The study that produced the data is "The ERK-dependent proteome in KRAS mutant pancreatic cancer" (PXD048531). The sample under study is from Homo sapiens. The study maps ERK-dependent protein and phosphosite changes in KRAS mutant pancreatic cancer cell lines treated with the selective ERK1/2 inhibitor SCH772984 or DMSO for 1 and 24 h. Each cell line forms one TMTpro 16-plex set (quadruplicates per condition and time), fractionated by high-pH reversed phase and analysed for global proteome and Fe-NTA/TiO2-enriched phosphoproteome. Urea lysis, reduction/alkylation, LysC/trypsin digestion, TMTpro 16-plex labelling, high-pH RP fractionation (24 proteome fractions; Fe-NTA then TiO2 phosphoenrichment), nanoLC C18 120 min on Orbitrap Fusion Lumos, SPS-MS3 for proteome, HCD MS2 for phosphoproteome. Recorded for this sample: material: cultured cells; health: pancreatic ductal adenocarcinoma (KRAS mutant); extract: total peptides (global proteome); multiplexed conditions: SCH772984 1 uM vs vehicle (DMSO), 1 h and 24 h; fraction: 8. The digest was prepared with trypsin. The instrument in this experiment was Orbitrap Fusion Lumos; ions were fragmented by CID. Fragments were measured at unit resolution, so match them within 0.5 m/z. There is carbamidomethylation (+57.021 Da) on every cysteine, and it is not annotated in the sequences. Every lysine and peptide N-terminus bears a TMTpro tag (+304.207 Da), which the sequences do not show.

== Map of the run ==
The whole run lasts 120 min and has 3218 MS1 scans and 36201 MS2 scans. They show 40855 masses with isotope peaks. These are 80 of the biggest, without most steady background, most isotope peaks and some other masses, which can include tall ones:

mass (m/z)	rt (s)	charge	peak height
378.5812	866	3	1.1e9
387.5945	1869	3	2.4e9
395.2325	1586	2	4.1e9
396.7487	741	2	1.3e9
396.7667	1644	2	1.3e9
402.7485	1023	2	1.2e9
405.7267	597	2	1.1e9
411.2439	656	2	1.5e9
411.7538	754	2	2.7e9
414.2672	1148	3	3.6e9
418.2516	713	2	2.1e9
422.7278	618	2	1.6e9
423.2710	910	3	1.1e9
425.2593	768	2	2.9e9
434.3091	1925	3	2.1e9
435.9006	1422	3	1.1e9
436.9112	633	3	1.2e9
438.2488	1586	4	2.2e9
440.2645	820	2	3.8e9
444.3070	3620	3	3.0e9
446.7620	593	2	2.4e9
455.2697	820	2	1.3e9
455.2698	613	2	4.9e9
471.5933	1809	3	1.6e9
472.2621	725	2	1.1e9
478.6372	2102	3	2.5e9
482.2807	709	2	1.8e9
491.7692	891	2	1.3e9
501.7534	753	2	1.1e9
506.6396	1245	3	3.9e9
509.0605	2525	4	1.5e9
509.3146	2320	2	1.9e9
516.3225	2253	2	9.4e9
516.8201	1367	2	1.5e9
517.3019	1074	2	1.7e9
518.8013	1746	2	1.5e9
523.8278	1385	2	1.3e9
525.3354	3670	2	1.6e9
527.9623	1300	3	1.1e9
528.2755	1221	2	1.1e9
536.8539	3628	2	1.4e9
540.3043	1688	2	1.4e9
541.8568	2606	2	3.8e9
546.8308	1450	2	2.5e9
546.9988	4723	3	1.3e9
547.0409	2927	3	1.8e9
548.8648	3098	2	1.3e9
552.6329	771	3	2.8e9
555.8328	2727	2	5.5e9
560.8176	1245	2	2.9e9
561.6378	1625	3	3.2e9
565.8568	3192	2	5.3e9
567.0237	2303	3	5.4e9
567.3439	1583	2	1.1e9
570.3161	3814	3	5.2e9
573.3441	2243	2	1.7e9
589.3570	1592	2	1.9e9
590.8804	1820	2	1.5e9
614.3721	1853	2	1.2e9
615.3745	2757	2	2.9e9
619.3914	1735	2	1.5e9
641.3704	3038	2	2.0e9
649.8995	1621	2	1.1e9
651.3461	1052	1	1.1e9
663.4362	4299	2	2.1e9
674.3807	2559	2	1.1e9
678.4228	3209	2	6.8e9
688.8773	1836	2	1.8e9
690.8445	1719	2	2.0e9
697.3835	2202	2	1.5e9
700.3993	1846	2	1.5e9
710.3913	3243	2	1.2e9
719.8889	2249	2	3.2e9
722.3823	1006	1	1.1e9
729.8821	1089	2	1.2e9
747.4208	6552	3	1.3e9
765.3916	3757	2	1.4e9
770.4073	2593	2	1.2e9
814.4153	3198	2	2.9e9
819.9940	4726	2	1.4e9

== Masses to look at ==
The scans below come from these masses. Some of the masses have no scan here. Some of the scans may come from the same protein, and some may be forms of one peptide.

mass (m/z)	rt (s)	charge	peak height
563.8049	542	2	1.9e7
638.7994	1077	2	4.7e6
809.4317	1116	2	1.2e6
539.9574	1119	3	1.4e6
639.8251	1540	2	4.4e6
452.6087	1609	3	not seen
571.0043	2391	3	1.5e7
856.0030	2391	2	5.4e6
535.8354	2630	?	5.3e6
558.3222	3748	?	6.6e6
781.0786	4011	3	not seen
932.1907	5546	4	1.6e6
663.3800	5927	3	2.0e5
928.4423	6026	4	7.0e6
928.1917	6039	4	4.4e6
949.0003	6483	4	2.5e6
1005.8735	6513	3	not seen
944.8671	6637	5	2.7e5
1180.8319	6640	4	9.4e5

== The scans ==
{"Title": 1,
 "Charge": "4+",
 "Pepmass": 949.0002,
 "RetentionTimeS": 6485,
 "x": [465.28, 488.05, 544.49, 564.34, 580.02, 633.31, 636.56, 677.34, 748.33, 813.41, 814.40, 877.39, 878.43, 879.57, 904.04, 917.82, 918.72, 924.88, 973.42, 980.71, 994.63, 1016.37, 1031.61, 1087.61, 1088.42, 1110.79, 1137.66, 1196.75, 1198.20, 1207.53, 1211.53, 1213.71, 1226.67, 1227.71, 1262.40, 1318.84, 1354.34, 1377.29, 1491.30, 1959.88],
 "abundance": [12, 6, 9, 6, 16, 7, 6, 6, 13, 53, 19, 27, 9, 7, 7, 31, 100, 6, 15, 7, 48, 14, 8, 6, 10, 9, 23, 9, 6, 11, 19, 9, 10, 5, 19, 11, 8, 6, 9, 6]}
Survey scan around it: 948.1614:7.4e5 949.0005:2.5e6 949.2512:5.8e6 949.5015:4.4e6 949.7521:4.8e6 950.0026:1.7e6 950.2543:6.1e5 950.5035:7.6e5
Fragment matches: b1 = 465.28 | b7^2 = 544.49 | b8^2 = 580.02 | b3 = 633.31 | b9^2 = 636.56 | b4 = 748.33 | y6 = 813.41 | y6 13C = 814.40 | b5 = 877.39 | b5 13C = 878.43 | b11^2 = 917.82 | y10 = 1226.67 | y10 13C = 1227.71 | b19^2 = 1377.29
Proposed sequence: CPADEPLAIMKPEIVFFGENLPEQFHR
Estimated probability: 0.90

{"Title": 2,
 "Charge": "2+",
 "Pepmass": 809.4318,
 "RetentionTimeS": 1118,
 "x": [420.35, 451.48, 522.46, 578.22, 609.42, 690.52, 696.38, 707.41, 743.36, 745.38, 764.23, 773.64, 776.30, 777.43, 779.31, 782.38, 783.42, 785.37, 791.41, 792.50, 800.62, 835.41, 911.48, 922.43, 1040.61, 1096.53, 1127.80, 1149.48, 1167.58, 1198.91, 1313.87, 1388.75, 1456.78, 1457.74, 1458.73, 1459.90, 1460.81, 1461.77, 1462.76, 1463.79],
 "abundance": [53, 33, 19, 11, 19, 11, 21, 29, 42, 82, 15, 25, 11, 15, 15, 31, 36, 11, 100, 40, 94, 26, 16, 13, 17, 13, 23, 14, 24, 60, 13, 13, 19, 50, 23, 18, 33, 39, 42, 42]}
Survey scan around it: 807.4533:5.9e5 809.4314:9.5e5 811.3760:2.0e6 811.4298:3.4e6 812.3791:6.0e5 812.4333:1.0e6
Fragment matches: b1 = 420.35 | y1 = 451.48 | y2 = 522.46 | b3 = 578.22 | y3 = 609.42 | y4 = 696.38 | b4 = 707.41 | y5 = 783.42 | prec-H2O^2 = 800.62 | b5 = 835.41 | y6 = 911.48 | b6 = 922.43 | y7 = 1040.61 | b8 = 1096.53 | y8 = 1127.80 | b9-H2O = 1149.48 | b9 = 1167.58 | y9 = 1198.91
Proposed sequence: DASEQSSSAK
Estimated probability: 0.99

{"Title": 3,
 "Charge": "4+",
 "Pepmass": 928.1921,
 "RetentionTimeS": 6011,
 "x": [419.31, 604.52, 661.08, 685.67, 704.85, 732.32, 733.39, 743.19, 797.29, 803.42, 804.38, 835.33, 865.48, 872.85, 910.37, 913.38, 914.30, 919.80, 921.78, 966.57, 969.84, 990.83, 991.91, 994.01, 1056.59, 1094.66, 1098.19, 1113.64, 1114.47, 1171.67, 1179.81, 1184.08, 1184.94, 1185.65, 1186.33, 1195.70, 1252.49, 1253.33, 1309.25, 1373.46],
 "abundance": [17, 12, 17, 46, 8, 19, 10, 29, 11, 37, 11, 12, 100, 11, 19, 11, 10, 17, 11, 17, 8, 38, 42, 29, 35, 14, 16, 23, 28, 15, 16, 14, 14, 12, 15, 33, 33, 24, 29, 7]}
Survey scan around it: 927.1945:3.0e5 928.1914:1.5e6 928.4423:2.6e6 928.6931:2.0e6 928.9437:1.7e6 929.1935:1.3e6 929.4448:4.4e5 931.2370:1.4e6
Fragment matches: b1 = 419.31 | b8^2 = 604.52 | y11^2 = 685.67 | b4 = 732.32 | b4 13C = 733.39 | y19^3 = 797.29 | b5 = 803.42 | b5 13C = 804.38 | y20^3 = 835.33 | y21^3 = 872.85 | y15^2 = 921.78 | b6 = 966.57 | y23^3 = 969.84 | y16^2 = 990.83 | b14^2 = 991.91 | b7 = 1094.66 | y27^3 = 1098.19 | y18^2 or b16^2 = 1113.64 | y20^2 = 1252.49
Proposed sequence: NPTDAYQLNYDMHNPFDICAASYRPIYR
Estimated probability: 0.90

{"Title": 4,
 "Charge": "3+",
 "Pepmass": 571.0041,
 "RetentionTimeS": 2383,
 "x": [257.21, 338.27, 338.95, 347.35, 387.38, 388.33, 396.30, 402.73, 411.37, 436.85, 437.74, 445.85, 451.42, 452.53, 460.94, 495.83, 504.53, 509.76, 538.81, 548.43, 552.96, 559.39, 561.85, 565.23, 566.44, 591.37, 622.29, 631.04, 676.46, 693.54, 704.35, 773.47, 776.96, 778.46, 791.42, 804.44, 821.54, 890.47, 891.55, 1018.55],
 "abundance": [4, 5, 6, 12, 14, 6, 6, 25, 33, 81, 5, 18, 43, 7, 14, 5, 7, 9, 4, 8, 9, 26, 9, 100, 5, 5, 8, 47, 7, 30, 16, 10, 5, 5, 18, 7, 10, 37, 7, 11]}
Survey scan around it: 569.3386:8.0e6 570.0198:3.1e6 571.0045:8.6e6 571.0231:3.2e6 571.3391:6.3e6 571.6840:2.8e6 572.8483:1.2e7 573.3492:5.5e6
Fragment matches: y3^2 = 347.35 | b5-H2O^2 = 387.38 | b5^2 = 396.30 | y4^2 = 411.37 | b6-H2O^2 = 436.85 | b6^2 = 445.85 | y1 = 451.42 | y1 13C = 452.53 | y5^2 = 460.94 | y6^2 = 504.53 | b7^2 = 509.76 | y2-NH3 = 548.43 | b3 = 591.37 | b9^2 = 631.04 | y3 = 693.54 | b4 = 704.35 | b5-H2O = 773.47 | b5 = 791.42 | y4-NH3 = 804.44 | y4 = 821.54 | b6 = 890.47 | b6 13C = 891.55 | b7 = 1018.55
Proposed sequence: ASQLSVQQNK
Estimated probability: 0.99

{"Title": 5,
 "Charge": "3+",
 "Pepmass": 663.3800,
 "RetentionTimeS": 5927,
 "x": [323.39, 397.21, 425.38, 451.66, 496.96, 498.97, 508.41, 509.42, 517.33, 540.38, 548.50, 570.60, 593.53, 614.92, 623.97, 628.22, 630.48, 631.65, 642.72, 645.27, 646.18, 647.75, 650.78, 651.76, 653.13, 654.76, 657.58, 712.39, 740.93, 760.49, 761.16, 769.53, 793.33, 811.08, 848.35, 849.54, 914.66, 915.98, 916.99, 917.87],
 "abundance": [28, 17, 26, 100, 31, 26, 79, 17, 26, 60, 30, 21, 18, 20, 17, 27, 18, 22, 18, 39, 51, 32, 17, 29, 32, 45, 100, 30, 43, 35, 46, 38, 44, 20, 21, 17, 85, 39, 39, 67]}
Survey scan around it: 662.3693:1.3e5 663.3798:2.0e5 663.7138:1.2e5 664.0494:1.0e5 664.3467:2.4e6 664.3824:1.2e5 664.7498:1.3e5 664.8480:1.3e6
Fragment matches: y3^2 = 323.39 | b4^2 or y4^2 = 397.21 | y5^2 = 425.38 | b6^2 = 496.96 | y6^2 = 498.97 | y2 = 508.41 | y2 13C = 509.42 | b2 = 517.33 | b7^2 = 570.60 | y3 = 645.27 | prec-H2O^3 = 657.58 | b10^2 = 740.93 | b11^2 = 769.53 | b4 or y11^2 = 793.33
Proposed sequence: VLFEQAFGFHGK
Estimated probability: 0.99

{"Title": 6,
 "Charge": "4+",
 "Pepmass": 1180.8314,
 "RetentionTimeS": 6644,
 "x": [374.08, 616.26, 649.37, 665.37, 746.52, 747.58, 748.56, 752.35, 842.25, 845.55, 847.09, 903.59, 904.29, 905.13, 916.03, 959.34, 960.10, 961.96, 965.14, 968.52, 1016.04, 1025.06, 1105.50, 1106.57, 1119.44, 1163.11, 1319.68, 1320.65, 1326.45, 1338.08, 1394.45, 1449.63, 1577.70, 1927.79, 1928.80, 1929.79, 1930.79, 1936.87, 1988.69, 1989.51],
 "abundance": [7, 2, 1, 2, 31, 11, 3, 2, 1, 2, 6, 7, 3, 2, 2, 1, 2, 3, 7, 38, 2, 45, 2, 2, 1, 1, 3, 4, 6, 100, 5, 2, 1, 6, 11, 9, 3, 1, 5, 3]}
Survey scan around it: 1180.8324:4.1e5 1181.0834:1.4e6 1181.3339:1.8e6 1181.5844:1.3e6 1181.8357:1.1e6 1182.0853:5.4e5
Fragment matches: y3 = 649.37 | y4 = 746.52 | y4 13C = 747.58 | y5 = 845.55 | b13^2 = 847.09 | b14^2 = 903.59 | b8 = 1105.50 | b10 = 1319.68 | b12 = 1577.70
Proposed sequence: GQEEGGGWDVEEDLELPPELDISPGAAGGAEDGFFVPPTK
Estimated probability: 0.90

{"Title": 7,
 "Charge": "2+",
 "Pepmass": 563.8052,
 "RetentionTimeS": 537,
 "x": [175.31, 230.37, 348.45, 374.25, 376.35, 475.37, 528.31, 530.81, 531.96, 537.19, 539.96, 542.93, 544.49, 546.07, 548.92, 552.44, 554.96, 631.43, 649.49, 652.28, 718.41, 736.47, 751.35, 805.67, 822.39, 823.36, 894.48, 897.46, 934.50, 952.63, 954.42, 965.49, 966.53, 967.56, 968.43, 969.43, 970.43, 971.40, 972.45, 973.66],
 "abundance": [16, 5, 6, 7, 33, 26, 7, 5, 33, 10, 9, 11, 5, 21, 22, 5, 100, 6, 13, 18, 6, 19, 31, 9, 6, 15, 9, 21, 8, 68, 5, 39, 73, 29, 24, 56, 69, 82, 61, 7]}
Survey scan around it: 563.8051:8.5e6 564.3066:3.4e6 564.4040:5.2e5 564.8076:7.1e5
Fragment matches: y1 = 175.31 | a1 = 348.45 | y3-NH3 = 374.25 | b1 = 376.35 | b2 = 475.37 | b3-H2O = 544.49 | prec-H2O^2 = 554.96 | b4-H2O = 631.43 | b4 = 649.49 | y6 = 652.28 | b5-H2O = 718.41 | b5 = 736.47 | y7 = 751.35 | b6-H2O = 805.67 | b6 = 823.36 | b7-H2O = 934.50 | b7 = 952.63
Proposed sequence: AVSSSSER
Estimated probability: 0.99

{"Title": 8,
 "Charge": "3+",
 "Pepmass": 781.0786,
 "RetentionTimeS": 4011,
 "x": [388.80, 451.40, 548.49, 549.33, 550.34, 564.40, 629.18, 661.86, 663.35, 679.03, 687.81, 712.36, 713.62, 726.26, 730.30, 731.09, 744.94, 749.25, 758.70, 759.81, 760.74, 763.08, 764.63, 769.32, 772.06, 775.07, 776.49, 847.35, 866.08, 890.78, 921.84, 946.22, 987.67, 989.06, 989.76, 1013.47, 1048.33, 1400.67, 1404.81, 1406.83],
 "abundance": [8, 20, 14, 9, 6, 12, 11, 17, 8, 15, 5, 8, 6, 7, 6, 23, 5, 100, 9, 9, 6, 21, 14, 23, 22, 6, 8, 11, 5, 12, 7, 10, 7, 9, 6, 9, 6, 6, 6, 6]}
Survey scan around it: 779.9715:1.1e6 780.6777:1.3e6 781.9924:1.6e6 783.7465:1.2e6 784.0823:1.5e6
Fragment matches: y4^2 = 388.80 | y1 = 451.40 | y2 = 564.40 | b9^2 = 661.86 | y9^2 = 712.36 | b10^2 = 726.26 | y4 = 776.49 | b5 = 847.35 | b14^2 = 946.22
Proposed sequence: NVESIAEQM(ox)ENPDLK
Estimated probability: 0.99

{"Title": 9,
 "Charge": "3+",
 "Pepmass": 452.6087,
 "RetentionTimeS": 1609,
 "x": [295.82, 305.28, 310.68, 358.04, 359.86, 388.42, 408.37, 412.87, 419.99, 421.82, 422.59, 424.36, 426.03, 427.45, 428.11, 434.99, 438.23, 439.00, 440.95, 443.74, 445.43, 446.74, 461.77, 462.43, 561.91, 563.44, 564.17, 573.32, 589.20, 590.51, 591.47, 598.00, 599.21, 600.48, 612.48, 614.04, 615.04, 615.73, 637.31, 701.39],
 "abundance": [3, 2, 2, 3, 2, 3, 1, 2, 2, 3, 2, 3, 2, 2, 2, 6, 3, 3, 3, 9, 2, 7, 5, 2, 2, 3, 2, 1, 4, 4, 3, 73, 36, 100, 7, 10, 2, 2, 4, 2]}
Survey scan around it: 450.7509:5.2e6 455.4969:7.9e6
Fragment matches: y3 = 434.99 | y4 = 598.00
Proposed sequence: RTVPYIFR
Estimated probability: 0.25

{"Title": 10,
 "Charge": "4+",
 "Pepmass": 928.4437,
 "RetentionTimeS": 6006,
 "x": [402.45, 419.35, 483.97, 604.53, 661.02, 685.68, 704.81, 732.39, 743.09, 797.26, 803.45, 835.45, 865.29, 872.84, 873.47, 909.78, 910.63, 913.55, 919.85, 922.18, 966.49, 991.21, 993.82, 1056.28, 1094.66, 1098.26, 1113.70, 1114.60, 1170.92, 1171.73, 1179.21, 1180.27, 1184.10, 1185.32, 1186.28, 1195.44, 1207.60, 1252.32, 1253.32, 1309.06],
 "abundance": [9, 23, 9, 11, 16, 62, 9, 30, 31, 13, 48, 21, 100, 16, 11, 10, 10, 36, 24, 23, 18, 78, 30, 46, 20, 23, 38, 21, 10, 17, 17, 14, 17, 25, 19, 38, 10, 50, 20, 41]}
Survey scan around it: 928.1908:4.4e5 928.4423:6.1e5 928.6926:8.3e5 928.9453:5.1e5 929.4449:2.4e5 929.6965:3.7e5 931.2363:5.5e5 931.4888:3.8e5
Fragment matches: b5^2 = 402.45 | b1 = 419.35 | b6^2 = 483.97 | b8^2 = 604.53 | y16^3 = 661.02 | y11^2 = 685.68 | b4 = 732.39 | y19^3 = 797.26 | b5 = 803.45 | y20^3 = 835.45 | y14^2 = 865.29 | y21^3 = 872.84 | y15^2 = 922.18 | b6 = 966.49 | y24^3 = 993.82 | y17^2 = 1056.28 | b7 = 1094.66 | y27^3 = 1098.26 | y18^2 or b16^2 = 1113.70 | b17^2 = 1170.92 | y19^2 = 1195.44 | b8 = 1207.60 | y20^2 = 1252.32 | y21^2 = 1309.06
Proposed sequence: NPTDAYQLNYDMHNPFDICAASYRPIYR picked at isotope +1
Estimated probability: 0.98

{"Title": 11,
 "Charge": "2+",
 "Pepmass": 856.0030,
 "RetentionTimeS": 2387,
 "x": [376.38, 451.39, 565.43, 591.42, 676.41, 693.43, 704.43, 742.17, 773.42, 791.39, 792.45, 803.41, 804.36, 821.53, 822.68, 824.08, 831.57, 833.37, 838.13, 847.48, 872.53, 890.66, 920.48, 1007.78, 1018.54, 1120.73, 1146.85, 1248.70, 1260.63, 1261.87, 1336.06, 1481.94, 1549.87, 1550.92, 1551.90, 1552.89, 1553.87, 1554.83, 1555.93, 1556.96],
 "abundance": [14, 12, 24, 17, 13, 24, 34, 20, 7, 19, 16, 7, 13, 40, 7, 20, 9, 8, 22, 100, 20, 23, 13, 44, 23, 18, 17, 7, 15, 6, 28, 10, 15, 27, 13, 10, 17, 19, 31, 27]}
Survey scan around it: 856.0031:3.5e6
The same neutral mass as scan 4, in a different charge state and at about the same time. The peaks in common include that scan's b3, b4, b5, b6, b7, y1, y3 and y4.
Fragment matches: b1 = 376.38 | y1 = 451.39 | y2 = 565.43 | b3 = 591.42 | a4 or y3-NH3 = 676.41 | y3 = 693.43 | b4 = 704.43 | b5-H2O = 773.42 | b5 = 791.39 | y4-H2O = 803.41 | y4 = 821.53 | y4 13C = 822.68 | prec-H2O^2 = 847.48 | b6-H2O = 872.53 | b6 = 890.66 | y5 = 920.48 | y6 = 1007.78 | b7 = 1018.54 | y7 = 1120.73 | b8 = 1146.85 | y8 = 1248.70 | b9 = 1260.63 | y9 = 1336.06
Proposed sequence: ASQLSVQQNK
Estimated probability: 0.99

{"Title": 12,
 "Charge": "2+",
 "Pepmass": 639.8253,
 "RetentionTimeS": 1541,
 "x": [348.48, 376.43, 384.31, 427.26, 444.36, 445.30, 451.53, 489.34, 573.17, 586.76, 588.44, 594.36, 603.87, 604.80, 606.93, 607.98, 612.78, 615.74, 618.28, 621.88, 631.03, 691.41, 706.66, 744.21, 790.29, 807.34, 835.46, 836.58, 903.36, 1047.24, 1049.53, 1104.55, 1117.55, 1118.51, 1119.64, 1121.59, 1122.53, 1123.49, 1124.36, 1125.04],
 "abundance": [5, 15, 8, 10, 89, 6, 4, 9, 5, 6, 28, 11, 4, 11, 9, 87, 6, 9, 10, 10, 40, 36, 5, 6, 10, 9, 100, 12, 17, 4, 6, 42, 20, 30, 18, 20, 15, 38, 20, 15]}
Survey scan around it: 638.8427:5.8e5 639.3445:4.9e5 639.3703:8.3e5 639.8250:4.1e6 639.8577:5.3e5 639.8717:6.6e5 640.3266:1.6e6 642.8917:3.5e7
Fragment matches: b1 = 376.43 | y4-NH3 = 427.26 | y4 = 444.36 | y4 13C = 445.30 | b2 = 489.34 | y5 = 573.17 | prec-H2O^2 = 631.03 | y7 = 790.29 | b5 = 835.46 | b5 13C = 836.58 | y8 = 903.36 | b8 = 1104.55
Proposed sequence: ALGCEPGDR
Estimated probability: 0.99

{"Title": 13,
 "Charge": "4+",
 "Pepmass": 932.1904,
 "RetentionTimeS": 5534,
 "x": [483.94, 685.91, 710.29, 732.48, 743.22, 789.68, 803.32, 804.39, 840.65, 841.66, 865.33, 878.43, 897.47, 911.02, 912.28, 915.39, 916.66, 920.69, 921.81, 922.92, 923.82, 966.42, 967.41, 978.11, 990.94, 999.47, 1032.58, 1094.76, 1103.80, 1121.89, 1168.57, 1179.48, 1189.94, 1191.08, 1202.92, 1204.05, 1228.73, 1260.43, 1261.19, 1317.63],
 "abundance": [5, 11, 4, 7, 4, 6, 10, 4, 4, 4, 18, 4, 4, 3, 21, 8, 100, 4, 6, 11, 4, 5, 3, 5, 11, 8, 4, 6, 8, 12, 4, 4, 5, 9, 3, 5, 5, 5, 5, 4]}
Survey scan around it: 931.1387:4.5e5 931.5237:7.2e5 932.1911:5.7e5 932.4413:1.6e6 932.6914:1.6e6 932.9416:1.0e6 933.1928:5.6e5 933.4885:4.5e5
Relative to scan 3, the neutral mass is about 15.99 Da heavier. The peaks in common include scan 3's b4, b5 and b6. Shifted by that mass, divided by the ion's charge: that scan's b14^2 to 999.47.
Fragment matches: b4 = 732.48 | b5 = 803.32 | b5 13C = 804.39 | y14^2 = 865.33 | b6 = 966.42 | b6 13C = 967.41 | b14^2 = 999.47 | y18^2 or b16^2 = 1121.89
Proposed sequence: NPTDAYQLNYDM(ox)HNPFDICAASYRPIYR
Estimated probability: 0.90

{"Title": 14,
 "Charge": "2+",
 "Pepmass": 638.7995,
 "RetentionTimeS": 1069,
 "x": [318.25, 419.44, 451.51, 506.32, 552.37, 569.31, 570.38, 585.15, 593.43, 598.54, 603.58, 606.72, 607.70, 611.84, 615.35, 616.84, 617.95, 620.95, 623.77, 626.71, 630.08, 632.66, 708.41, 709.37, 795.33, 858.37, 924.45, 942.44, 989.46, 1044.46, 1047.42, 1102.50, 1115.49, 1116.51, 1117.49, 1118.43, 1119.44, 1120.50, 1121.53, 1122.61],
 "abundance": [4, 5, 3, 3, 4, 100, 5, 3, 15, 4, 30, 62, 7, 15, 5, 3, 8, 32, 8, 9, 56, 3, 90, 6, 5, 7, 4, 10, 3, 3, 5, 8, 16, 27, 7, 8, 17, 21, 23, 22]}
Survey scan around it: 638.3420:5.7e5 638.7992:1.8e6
Fragment matches: y2-NH3 = 318.25 | b1 = 419.44 | b2 = 506.32 | y4 = 569.31 | y4 13C = 570.38 | b3 = 593.43 | prec-H2O^2 = 630.08 | b4 = 708.41 | b4 13C = 709.37 | b5 = 795.33 | y7 = 858.37 | b6-H2O = 924.45 | b6 = 942.44 | b7 = 1102.50
Proposed sequence: NSSDSFCR
Estimated probability: 0.99

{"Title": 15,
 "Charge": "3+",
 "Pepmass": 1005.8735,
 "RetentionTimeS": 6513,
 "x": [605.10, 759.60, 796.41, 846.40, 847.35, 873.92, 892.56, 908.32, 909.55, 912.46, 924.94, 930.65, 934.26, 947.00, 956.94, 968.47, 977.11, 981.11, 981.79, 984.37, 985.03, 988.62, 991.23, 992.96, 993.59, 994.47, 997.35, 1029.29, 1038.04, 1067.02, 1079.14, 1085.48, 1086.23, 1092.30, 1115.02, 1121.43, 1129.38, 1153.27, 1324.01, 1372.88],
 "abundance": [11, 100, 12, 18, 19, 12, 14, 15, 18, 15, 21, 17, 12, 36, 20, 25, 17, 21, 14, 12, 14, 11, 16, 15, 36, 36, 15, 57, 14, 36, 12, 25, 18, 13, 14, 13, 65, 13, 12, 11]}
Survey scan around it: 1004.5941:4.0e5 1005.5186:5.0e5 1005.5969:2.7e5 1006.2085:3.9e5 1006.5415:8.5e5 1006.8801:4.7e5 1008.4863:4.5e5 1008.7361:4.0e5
Fragment matches: y3 = 605.10 | y5 = 759.60 | y6 = 846.40 | b6 = 908.32 | b17^2 = 1029.29 | b18^2 = 1085.48 | b19^2 = 1129.38
Proposed sequence: ISGECGSSFPQVVGSLFLSPGGPK
Estimated probability: 0.60

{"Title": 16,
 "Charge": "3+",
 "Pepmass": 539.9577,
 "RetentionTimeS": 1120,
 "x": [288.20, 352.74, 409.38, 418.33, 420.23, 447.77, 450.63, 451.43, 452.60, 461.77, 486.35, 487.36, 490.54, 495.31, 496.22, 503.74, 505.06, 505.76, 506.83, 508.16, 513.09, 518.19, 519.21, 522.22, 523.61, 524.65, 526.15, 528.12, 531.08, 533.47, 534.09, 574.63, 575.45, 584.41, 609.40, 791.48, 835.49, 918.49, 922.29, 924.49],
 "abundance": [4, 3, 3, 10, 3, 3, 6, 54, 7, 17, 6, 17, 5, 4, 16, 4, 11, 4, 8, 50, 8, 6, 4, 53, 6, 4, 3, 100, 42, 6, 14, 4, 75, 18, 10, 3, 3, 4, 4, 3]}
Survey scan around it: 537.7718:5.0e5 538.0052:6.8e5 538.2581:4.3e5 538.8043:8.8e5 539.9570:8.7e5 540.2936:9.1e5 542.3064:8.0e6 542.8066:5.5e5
The same neutral mass as scan 2, at another charge and at about the same time. Shared peaks include scan 2's b1, b5, b6, y1, y2 and y3.
Fragment matches: b5^2 = 418.33 | b1 = 420.23 | y1 = 451.43 | y1 13C = 452.60 | b6^2 = 461.77 | b7-H2O^2 = 496.22 | b7^2 = 505.06 | y2 = 522.22 | prec-H2O^3 = 534.09 | b9-H2O^2 = 575.45 | b9^2 = 584.41 | y3 = 609.40 | b5 = 835.49 | b6 = 922.29
Proposed sequence: DASEQSSSAK
Estimated probability: 0.99

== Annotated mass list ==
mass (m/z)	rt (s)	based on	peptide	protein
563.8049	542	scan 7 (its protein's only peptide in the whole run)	AVSSSSER	MTMR1 (rests on one peptide)
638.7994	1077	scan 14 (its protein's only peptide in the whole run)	NSSDSFCR	TTC14 (rests on one peptide)
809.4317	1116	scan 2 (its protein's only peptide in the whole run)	DASEQSSSAK	MARF1 (rests on one peptide)
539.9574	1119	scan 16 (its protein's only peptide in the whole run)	DASEQSSSAK	MARF1 (rests on one peptide)
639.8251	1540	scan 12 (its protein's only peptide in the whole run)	ALGCEPGDR	SLC25A29 (rests on one peptide)
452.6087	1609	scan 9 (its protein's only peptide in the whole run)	RTVPYIFR (only a guess)	PRDM8, if the peptide is right (rests on one peptide)
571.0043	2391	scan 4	ASQLSVQQNK	ZC3H11A (or a close relative)
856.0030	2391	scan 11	ASQLSVQQNK	ZC3H11A (or a close relative)
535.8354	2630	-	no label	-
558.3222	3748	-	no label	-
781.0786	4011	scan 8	NVESIAEQM(ox)ENPDLK	SIRT1
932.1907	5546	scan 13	NPTDAYQLNYDM(ox)HNPFDICAASYRPIYR	COPA
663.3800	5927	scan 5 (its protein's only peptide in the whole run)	VLFEQAFGFHGK	RCOR2 (rests on one peptide)
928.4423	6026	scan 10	NPTDAYQLNYDMHNPFDICAASYRPIYR picked at isotope +1	COPA
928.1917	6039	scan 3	NPTDAYQLNYDMHNPFDICAASYRPIYR	COPA
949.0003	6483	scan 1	CPADEPLAIMKPEIVFFGENLPEQFHR	SIRT1
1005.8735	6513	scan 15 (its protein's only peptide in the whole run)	ISGECGSSFPQVVGSLFLSPGGPK (uncertain)	HAUS6, if the peptide is right (rests on one peptide)
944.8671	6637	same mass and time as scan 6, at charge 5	GQEEGGGWDVEEDLELPPELDISPGAAGGAEDGFFVPPTK	COPA
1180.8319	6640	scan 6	GQEEGGGWDVEEDLELPPELDISPGAAGGAEDGFFVPPTK	COPA

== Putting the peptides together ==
- Scans 1 and 8: 2 peptides of NAD-dependent protein deacetylase sirtuin-1 (SIRT1, Q96EB6). These scans cover residues 398-424 and 587-601 of its 747 residues.
- Scans 3, 6, 10 and 13: 2 peptides of Coatomer subunit alpha (COPA, P53621). These scans cover residues 873-912 and 1151-1178 of its 1224 residues.